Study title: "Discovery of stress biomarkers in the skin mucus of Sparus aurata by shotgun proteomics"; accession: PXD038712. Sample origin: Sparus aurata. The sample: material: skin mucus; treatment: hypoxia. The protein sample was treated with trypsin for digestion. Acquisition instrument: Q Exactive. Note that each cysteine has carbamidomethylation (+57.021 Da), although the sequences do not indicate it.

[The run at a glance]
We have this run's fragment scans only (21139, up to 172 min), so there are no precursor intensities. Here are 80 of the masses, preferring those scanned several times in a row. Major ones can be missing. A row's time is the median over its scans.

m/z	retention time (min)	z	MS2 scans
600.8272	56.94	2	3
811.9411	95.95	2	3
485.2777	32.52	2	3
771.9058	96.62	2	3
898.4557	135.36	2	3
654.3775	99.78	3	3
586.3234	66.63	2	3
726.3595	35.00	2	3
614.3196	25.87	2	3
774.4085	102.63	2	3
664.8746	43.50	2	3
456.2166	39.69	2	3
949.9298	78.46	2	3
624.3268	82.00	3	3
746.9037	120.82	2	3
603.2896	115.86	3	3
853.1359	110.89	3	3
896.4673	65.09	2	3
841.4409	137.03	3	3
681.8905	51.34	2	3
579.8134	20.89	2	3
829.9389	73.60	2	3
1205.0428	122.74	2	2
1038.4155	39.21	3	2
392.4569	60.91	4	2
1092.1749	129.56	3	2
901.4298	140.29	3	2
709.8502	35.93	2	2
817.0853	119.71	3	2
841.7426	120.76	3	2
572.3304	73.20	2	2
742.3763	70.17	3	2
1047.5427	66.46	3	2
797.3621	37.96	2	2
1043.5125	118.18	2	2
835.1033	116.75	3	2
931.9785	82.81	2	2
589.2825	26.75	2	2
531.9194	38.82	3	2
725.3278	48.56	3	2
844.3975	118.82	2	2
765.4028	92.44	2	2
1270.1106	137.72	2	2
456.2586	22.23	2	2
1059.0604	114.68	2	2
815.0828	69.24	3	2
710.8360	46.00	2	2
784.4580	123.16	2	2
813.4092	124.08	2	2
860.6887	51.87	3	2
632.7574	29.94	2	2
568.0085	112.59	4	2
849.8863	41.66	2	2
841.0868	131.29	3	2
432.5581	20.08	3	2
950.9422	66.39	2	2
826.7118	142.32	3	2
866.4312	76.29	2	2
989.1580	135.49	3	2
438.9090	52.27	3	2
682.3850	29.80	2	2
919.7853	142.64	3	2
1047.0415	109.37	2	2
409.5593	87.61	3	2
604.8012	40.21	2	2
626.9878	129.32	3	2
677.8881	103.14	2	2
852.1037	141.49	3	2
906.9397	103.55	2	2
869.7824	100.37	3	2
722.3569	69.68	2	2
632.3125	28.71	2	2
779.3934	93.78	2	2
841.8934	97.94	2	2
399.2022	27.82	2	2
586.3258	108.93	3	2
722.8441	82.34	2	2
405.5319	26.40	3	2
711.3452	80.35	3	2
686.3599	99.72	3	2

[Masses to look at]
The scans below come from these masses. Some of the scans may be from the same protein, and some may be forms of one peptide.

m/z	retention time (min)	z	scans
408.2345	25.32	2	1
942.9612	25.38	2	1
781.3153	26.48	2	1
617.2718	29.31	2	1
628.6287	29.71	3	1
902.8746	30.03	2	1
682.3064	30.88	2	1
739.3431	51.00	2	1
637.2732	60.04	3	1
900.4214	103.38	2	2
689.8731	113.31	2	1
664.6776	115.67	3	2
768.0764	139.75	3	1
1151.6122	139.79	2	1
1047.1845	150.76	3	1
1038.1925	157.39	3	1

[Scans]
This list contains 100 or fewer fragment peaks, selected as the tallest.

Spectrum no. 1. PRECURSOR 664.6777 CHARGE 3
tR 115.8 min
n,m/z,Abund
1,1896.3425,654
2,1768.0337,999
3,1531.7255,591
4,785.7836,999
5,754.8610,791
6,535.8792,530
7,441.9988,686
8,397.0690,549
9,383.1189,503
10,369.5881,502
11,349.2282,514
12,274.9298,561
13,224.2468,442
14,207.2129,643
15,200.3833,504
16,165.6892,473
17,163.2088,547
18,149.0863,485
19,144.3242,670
Peak labels: none made
Interpretation: unassigned

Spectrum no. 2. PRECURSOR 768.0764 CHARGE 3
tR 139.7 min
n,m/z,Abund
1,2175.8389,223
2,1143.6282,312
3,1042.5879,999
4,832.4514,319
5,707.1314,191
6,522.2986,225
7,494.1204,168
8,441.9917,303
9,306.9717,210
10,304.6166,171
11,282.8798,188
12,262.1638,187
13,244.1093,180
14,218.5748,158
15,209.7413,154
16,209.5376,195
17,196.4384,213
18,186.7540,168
Peak labels: 832.45 = y7 | 1042.59 = y9 +PL | 1143.63 = y10 +T
Interpretation: QDLSSLDVSTLTPLSQEIISR, probability 60%
Source protein: protein-synthesizing GTPase (EIF2S3B, A0A671XBB7), if the peptide is right

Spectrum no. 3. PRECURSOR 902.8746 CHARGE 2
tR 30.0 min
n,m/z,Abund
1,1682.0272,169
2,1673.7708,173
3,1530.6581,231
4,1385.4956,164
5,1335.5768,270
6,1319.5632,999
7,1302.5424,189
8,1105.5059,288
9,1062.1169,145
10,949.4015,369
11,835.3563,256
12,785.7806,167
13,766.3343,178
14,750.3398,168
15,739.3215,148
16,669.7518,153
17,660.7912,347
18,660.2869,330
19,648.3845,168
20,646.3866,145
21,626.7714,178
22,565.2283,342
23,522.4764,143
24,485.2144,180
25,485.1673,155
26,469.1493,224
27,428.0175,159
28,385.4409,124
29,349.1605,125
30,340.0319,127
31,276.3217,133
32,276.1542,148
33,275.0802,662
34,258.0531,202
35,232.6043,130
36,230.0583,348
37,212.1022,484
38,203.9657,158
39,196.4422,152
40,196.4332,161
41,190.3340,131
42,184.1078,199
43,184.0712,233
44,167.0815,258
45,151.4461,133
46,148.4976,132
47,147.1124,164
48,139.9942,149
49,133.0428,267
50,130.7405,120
Peak labels: 147.11 = y1 +K | 276.15 = y2 +E | 565.23 = y4 +CE | 835.36 = y7 +NGV | 949.40 = y8 +N | 1319.56 = y11 +PCL | 660.29 = y11(2+) | 1530.66 = y13 +PN | 275.08 = b2 +CN | 1302.54 = y11-NH3 | 258.05 = b2-NH3 | 469.15 = b4-NH3 | 133.04 = a1 | 485.21 = internal NPCL | 660.79 = y11(2+) M+1
Interpretation: CNPNPCLNNGVCEEK, probability 99%
Source protein: trypsin (LOC115596837, A0A671WY39)

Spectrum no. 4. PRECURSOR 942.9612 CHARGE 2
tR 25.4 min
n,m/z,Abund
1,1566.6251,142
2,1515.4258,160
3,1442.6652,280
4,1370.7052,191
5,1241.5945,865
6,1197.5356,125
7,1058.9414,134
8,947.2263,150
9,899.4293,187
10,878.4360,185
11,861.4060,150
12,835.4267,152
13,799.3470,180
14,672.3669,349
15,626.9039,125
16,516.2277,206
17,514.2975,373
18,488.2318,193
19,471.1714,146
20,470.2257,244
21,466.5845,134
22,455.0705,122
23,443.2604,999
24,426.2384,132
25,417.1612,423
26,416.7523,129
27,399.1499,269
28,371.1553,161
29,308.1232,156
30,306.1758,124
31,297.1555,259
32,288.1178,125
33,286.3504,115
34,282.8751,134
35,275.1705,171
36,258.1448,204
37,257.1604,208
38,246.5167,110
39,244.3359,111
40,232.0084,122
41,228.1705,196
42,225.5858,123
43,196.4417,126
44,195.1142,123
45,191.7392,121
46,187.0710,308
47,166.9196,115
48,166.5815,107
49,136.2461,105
Peak labels: 275.17 = y2 +QK | 443.26 = y4 +PA | 514.30 = y5 +A | 672.37 = y7 +SA | 1241.59 = y12 | 878.44 = y17(2+) | 288.12 = b3 +ETG | 417.16 = b4 +E | 516.23 = b5 +V | 1442.67 = b14 | 257.16 = y2-H2O | 258.14 = y2-NH3 | 426.24 = y4-NH3 | 399.15 = b4-H2O | 488.23 = a5 | 187.07 = internal GE | 228.17 = internal VK | 297.16 = internal PAQ | 470.23 = internal KPED | 471.17 = internal PEDE
Interpretation: ETGEVKPEDEVSAAPAQK, probability 99%
Source protein: Coatomer subunit beta (COPB1, A0A671UWT9)

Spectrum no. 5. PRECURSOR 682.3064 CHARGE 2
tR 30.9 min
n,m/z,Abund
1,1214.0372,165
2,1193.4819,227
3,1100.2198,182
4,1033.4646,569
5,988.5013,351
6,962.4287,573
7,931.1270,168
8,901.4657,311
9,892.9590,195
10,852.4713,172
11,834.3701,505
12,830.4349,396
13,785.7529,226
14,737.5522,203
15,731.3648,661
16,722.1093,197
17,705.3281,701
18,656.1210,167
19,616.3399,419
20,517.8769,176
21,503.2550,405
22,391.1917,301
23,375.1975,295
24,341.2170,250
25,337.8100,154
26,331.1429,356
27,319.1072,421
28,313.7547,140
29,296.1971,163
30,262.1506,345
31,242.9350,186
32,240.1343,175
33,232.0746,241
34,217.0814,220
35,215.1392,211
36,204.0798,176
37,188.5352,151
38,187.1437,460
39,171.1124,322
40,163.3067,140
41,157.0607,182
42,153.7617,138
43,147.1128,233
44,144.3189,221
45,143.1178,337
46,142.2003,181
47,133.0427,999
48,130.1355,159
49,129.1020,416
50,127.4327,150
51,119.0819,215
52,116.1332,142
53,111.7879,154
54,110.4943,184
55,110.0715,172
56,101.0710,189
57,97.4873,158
Peak labels: 262.15 = y2 +SR | 391.19 = y3 +E | 705.33 = y5 +WQ | 834.37 = y6 +E | 962.43 = y7 +Q | 1033.46 = y8 +A | 171.11 = b2 +VA | 331.14 = b3 +C | 143.12 = a2 | 101.07 = immonium Q | 133.04 = immonium C(cam)
Interpretation: VACAQEWQESR, probability 99%
Source protein: TIP41-like protein (TIPRL, A0A671TTM7)

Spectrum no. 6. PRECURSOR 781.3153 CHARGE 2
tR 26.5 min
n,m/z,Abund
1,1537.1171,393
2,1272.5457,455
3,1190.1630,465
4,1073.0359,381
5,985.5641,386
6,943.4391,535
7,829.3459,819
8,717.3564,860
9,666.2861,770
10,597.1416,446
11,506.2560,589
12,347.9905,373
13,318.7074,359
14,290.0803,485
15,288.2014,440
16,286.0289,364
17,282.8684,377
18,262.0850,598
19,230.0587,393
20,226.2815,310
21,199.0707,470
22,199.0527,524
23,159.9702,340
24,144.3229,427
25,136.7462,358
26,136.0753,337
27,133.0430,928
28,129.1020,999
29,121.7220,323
Peak labels: 506.26 = y5 | 666.29 = y6 +C | 829.35 = y7 +Y | 1272.55 = y11 | 290.08 = b2 +CE | 129.10 = y1-H2O | 133.04 = a1 | 262.09 = a2 | 136.08 = immonium Y
Interpretation: CESENLYCSTGNK, probability 90%
Source protein: trypsin (si:ch211-212d10.1, A0A671UG77)

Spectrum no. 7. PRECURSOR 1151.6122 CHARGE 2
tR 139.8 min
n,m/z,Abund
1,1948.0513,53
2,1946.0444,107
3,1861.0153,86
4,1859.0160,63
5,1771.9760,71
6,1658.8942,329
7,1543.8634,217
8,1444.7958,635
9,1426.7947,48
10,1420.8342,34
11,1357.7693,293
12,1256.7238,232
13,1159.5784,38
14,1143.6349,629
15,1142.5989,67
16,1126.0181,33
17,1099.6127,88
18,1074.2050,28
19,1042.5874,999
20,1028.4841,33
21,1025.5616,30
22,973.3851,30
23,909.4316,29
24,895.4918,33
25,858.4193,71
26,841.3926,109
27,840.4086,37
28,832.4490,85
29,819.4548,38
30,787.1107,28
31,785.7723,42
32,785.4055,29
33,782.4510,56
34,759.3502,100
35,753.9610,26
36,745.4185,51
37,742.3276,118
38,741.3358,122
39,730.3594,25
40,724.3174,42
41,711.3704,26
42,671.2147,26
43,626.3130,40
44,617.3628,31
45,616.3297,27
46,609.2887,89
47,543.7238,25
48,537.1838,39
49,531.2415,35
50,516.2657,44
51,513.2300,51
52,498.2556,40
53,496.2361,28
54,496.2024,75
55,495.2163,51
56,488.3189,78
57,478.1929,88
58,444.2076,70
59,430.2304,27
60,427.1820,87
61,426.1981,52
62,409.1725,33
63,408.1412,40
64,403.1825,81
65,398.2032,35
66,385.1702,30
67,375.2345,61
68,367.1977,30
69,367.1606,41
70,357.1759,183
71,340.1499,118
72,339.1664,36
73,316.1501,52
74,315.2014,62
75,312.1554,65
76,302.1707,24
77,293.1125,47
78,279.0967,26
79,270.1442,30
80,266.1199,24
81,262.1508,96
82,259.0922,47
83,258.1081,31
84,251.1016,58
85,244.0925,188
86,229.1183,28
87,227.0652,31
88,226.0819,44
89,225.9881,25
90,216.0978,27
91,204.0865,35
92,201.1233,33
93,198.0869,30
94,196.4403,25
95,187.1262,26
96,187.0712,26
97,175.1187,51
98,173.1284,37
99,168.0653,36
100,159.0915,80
Peak labels: 175.12 = y1 +R | 262.15 = y2 +S | 375.23 = y3 +I | 488.32 = y4 +I | 617.36 = y5 +E | 745.42 = y6 +Q | 832.45 = y7 +S | 1042.59 = y9 +PL | 1143.63 = y10 +T | 1256.72 = y11 +L | 1357.77 = y12 +T | 1444.80 = y13 +S | 1543.86 = y14 +V | 1658.89 = y15 +D | 1771.98 = y16 +L | 1859.02 = y17 +S | 1946.04 = y18 +S | 244.09 = b2 +QD | 357.18 = b3 +L | 444.21 = b4 +S | 531.24 = b5 +S | 759.35 = b7 +LD | 858.42 = b8 +V | 1159.58 = b11 +STL | 1025.56 = y9-NH3 | 1426.79 = y13-H2O | 226.08 = b2-H2O | 227.07 = b2-NH3 | 339.17 = b3-H2O | 340.15 = b3-NH3 | 426.20 = b4-H2O | 427.18 = b4-NH3 | 513.23 = b5-H2O | 626.31 = b6-H2O | 741.34 = b7-H2O | 742.33 = b7-NH3 | 840.41 = b8-H2O | 841.39 = b8-NH3 | 1028.48 = b10-H2O | 216.10 = a2 | 1142.60 = prec-H2O(2+) | 173.13 = internal LS-CO | 201.12 = internal LS | 229.12 = internal DL | 258.11 = internal QE | 302.17 = internal STL | 316.15 = internal DLS | 403.18 = internal DLSS
Interpretation: QDLSSLDVSTLTPLSQEIISR, probability 99%
Source protein: protein-synthesizing GTPase (EIF2S3B, A0A671XBB7)

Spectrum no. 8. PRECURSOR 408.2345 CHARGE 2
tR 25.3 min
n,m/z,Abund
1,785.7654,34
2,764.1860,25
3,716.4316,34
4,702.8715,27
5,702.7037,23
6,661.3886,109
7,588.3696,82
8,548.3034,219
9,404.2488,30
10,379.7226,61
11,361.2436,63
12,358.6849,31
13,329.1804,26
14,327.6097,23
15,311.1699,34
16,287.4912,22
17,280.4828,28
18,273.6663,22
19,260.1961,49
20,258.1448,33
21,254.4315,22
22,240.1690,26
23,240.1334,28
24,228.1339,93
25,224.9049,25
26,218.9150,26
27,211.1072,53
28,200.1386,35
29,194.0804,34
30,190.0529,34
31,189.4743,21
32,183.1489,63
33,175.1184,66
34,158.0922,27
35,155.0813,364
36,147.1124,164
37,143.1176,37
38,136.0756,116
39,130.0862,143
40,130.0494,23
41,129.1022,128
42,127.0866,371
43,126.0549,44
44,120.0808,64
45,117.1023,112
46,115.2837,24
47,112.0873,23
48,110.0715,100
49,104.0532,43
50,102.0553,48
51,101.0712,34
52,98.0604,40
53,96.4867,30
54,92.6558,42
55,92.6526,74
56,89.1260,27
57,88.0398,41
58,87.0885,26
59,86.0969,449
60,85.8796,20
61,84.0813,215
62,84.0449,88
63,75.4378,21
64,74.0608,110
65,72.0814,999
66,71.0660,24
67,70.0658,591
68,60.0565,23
Peak labels: 147.11 = y1 +K | 260.20 = y2 +I | 404.25 = y4 +SG | 548.30 = y6 +GS | 661.39 = y7 +L | 379.72 = y8(2+) +P | 155.08 = b2 +GP | 129.10 = y1-H2O | 130.09 = y1-NH3 | 127.09 = a2 | 240.17 = a3 | 240.13 = internal LGS-H2O | 258.14 = internal LGS | 70.07 = immonium P | 84.08 = immonium K-NH3 | 86.10 = immonium L/I
Interpretation: GPLGSSGIK, probability 99%
Source protein: Translation machinery associated 7 homolog (tma7, A0A671UFT7)

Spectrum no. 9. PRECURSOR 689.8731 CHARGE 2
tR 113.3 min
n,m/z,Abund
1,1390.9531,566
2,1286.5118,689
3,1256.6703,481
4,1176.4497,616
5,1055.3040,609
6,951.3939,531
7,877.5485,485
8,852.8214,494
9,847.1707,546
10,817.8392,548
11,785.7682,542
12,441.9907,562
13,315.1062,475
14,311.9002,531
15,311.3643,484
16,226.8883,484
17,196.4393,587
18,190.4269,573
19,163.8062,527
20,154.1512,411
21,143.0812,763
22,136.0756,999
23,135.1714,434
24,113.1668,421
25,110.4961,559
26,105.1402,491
Peak labels: 877.55 = y7 | 143.08 = b2 +AA | 136.08 = immonium Y
Interpretation: AAAQCYIDLIIK, probability 55%
Source protein: Coatomer subunit beta (COPB1, A0A671UWT9), if the peptide is right

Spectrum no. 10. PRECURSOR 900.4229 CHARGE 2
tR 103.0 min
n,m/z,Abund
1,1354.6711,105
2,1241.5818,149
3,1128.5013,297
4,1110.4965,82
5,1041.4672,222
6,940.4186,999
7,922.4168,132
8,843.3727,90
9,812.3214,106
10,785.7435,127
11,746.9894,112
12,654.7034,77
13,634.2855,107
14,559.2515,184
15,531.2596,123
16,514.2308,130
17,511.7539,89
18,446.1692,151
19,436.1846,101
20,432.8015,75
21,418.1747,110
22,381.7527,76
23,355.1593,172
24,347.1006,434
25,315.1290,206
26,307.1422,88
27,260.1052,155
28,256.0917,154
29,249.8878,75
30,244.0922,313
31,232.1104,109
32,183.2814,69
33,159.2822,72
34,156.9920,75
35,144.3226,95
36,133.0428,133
Peak labels: 307.14 = y2 +CK | 436.18 = y3 +E | 843.37 = y6 +PFY | 940.42 = y7 +P | 1041.47 = y8 +T | 1128.50 = y9 +S | 1241.58 = y10 +I | 1354.67 = y11 +L | 347.10 = b3 +GEC | 446.17 = b4 +V | 559.25 = b5 +L | 418.17 = y3-H2O | 922.42 = y7-H2O | 1110.50 = y9-H2O | 531.26 = a5 | 232.11 = internal CV-CO | 260.11 = internal CV | 634.29 = internal PPFYE | 133.04 = immonium C(cam)
Interpretation: GECVLISTPPFYECK, probability 99%
Source protein: trypsin (LOC115596837, A0A671WY39)

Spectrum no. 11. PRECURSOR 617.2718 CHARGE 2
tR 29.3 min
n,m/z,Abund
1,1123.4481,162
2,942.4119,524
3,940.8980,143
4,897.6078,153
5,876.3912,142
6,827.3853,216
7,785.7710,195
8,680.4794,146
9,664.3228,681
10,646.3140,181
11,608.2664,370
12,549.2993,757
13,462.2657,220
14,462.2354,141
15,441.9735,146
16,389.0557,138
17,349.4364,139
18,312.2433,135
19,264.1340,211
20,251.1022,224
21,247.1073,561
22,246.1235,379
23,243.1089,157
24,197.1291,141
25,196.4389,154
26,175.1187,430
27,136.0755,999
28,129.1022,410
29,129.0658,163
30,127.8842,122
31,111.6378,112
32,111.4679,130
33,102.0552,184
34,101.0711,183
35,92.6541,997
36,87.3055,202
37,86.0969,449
Peak labels: 175.12 = y1 +R | 462.27 = y4 +STV | 549.30 = y5 +S | 664.32 = y6 +D | 827.39 = y7 +Y | 942.41 = y8 +D | 646.31 = y6-H2O | 101.07 = a1 | 264.13 = a2 | 608.27 = prec-H2O(2+) | 136.08 = immonium Y
Interpretation: QYDYDSSTVR, probability 99%
Source protein: Niban apoptosis regulator 1a (niban1a, A0A671URX7)

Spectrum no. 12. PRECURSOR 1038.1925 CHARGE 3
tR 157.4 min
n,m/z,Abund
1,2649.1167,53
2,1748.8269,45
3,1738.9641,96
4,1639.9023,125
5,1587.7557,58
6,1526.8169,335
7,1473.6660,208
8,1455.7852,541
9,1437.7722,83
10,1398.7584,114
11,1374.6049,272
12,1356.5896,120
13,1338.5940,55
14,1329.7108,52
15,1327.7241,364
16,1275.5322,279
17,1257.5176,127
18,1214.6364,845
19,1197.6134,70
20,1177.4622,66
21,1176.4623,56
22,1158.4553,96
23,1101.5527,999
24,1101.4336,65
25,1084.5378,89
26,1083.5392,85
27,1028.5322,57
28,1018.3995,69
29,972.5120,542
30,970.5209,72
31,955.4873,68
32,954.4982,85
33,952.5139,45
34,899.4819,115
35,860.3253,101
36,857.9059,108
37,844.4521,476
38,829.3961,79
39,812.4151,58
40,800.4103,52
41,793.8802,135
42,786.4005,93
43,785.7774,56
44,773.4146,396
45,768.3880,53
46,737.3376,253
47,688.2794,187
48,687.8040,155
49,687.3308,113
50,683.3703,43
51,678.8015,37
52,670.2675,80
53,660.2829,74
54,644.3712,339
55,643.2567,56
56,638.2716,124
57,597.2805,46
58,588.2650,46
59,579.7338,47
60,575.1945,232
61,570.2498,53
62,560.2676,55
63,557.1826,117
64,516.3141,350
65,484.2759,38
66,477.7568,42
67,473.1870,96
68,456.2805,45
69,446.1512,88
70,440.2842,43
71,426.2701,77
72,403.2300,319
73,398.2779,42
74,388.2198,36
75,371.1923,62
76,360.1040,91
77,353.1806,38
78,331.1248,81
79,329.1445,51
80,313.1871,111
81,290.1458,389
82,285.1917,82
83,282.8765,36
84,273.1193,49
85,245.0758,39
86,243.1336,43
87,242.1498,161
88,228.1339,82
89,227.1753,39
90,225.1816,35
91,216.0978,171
Peak labels: 290.15 = y2 +DR | 403.23 = y3 +L | 516.31 = y4 +L | 644.37 = y5 +Q | 773.41 = y6 +E | 844.45 = y7 +A | 972.51 = y8 +Q | 1101.55 = y9 +E | 1214.64 = y10 +L | 1327.72 = y11 +L | 1398.76 = y12 +A | 1455.79 = y13 +G | 1526.82 = y14 +A | 1639.90 = y15 +L | 1738.96 = y16 +V | 216.10 = b2 +SQ | 331.12 = b3 +D | 446.15 = b4 +D | 575.19 = b5 +E | 688.28 = b6 +I | 860.33 = b8 +GD | 1018.40 = b10 +GT | 1176.46 = b12 +TG | 1275.53 = b13 +V | 1374.60 = b14 +V | 1473.67 = b15 +V | 273.12 = y2-NH3 | 954.50 = y8-H2O | 955.49 = y8-NH3 | 477.76 = y8-H2O(2+) | 1083.54 = y9-H2O | 1197.61 = y10-NH3 | 1437.77 = y13-H2O | 557.18 = b5-H2O | 670.27 = b6-H2O | 1101.43 = b11-H2O | 1158.46 = b12-H2O | 1257.52 = b13-H2O | 1356.59 = b14-H2O | 660.28 = a6 | 227.18 = internal LL | 242.15 = internal QL | 243.13 = internal EI | 245.08 = internal DE | 313.19 = internal LAGA | 329.14 = internal EQA | 353.18 = internal LEQ-H2O | 360.10 = internal DDE | 371.19 = internal LEQ | 473.19 = internal DDEI | 484.28 = internal LLEQ | 1084.54 = y9-H2O M+1 | 1177.46 = b12 M+1
Interpretation: SQDDEIGDGTTGVVVLAGALLEQAEQLLDR, probability 99%
Source protein: T-complex protein 1 subunit epsilon (CCT5, A0A671XH78)

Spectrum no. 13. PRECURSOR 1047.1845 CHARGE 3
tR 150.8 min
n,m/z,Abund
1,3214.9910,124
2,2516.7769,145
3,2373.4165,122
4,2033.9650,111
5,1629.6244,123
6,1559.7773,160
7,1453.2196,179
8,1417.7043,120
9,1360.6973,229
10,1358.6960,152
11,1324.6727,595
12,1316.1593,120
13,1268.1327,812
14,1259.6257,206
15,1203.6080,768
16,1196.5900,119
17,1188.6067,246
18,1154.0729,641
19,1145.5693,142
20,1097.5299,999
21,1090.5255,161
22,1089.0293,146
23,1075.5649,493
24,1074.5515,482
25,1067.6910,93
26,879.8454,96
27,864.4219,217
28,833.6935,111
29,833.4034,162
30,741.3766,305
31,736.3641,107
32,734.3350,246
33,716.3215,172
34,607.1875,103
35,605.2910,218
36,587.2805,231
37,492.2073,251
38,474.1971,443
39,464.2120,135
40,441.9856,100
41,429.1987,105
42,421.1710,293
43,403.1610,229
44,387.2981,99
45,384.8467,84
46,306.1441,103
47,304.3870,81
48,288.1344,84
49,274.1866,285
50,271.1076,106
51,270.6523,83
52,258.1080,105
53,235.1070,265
Peak labels: 274.19 = y2 +VR | 736.36 = y6 | 864.42 = y7 +Q | 1074.55 = y9 +PI | 1188.61 = y10 +N | 1559.78 = y14 | 1097.53 = y20(2+) | 1154.07 = y21(2+) +I | 1203.61 = y22(2+) +V | 1268.13 = y23(2+) +E | 1324.67 = y24(2+) +L | 1417.70 = y26(2+) +DA | 1453.22 = y27(2+) +A | 235.11 = b2 +SF | 306.14 = b3 +A | 421.17 = b4 +D | 492.21 = b5 +A | 605.29 = b6 +L | 734.34 = b7 +E | 833.40 = b8 +V | 1358.70 = b13 | 1145.57 = y21-NH3(2+) | 1259.63 = y23-NH3(2+) | 1316.16 = y24-NH3(2+) | 288.13 = b3-H2O | 403.16 = b4-H2O | 474.20 = b5-H2O | 587.28 = b6-H2O | 716.32 = b7-H2O | 464.21 = a5 | 258.11 = internal ADA | 429.20 = internal DALE
Interpretation: SFADALEVIPMALAENSGLNPIQTMTEVR with a sodium ion in place of a proton (+21.982 Da); the site is not settled, probability 90%
Source protein: T-complex protein 1 subunit epsilon (CCT5, A0A671XH78)

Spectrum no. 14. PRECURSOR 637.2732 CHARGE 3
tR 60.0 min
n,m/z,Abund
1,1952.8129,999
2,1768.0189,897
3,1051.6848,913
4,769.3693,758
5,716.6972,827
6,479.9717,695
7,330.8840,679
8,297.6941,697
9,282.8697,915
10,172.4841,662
Peak labels: none made
Interpretation: no confident match

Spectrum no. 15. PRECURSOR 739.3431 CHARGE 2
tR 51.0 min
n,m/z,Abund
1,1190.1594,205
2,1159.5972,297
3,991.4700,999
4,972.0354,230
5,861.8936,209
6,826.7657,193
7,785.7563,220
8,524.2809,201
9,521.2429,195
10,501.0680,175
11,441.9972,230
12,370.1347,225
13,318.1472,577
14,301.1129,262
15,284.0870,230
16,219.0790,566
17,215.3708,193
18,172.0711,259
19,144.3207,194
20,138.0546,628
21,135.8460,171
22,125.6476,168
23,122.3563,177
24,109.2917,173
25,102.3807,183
Peak labels: 991.47 = y8 | 172.07 = b2 +NG | 301.11 = b3 +E | 284.09 = b3-NH3 | 370.13 = b4-H2O
Interpretation: NGESVPVEEQFDK, probability 90%
Source protein: Kinesin-like protein (KIF5B, A0A671WMP3)

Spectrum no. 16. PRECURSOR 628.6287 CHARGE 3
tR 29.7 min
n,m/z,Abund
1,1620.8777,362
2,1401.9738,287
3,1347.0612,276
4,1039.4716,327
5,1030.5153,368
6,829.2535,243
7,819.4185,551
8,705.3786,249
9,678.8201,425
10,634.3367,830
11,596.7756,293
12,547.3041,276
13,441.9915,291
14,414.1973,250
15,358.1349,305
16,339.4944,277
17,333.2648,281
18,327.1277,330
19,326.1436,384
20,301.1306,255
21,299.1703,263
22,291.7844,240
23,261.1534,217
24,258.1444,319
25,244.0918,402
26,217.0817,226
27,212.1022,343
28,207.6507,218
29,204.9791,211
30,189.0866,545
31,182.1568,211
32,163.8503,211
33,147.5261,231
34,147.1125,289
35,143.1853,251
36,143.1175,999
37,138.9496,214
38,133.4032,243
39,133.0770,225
Peak labels: 147.11 = y1 +K | 547.30 = y5 | 634.34 = y6 +S | 705.38 = y7 +A | 819.42 = y8 +N | 1030.52 = y10 +PN | 678.82 = y13(2+) +PDN | 299.17 = b3 +AVQ | 414.20 = b4 +D | 258.14 = y2-H2O | 143.12 = a2 | 326.14 = internal NPN | 327.13 = internal DNP | 358.13 = internal QDN
Interpretation: AVQDNPDNPNNASSAIEK, probability 99%
Source protein: Niban apoptosis regulator 1a (niban1a, A0A671URX7)

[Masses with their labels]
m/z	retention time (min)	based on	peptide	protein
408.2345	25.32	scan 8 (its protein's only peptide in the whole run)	GPLGSSGIK	tma7 (rests on one peptide)
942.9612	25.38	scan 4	ETGEVKPEDEVSAAPAQK	COPB1
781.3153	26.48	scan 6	CESENLYCSTGNK	si:ch211-212d10.1
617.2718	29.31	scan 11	QYDYDSSTVR	niban1a
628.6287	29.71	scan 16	AVQDNPDNPNNASSAIEK	niban1a
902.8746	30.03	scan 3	CNPNPCLNNGVCEEK	trypsin (A0A671WY39)
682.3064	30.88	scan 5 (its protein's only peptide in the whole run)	VACAQEWQESR	TIPRL (rests on one peptide)
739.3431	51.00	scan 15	NGESVPVEEQFDK	KIF5B
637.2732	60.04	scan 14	no label	-
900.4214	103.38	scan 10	GECVLISTPPFYECK	trypsin (A0A671WY39)
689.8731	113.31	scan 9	AAAQCYIDLIIK (uncertain)	COPB1, if the peptide is right
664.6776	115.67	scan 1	no label	-
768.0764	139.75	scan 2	QDLSSLDVSTLTPLSQEIISR (uncertain)	EIF2S3B, if the peptide is right
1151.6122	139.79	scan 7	QDLSSLDVSTLTPLSQEIISR	EIF2S3B
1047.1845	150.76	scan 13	SFADALEVIPMALAENSGLNPIQTMTEVR + a sodium ion in place of a proton (+21.982 Da) (site open)	CCT5
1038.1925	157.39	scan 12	SQDDEIGDGTTGVVVLAGALLEQAEQLLDR	CCT5

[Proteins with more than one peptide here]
- Scans 3 and 10: 2 peptides of trypsin (LOC115596837, A0A671WY39). These scans cover residues 88-102 and 136-150 of its 628 residues.
- Scans 11 and 16: 2 peptides of Niban apoptosis regulator 1a (niban1a, A0A671URX7). These scans cover residues 454-471 and 479-488 of its 981 residues.
- Scans 12 and 13: 2 peptides of T-complex protein 1 subunit epsilon (CCT5, A0A671XH78). These scans cover residues 97-126 and 450-478 of its 541 residues.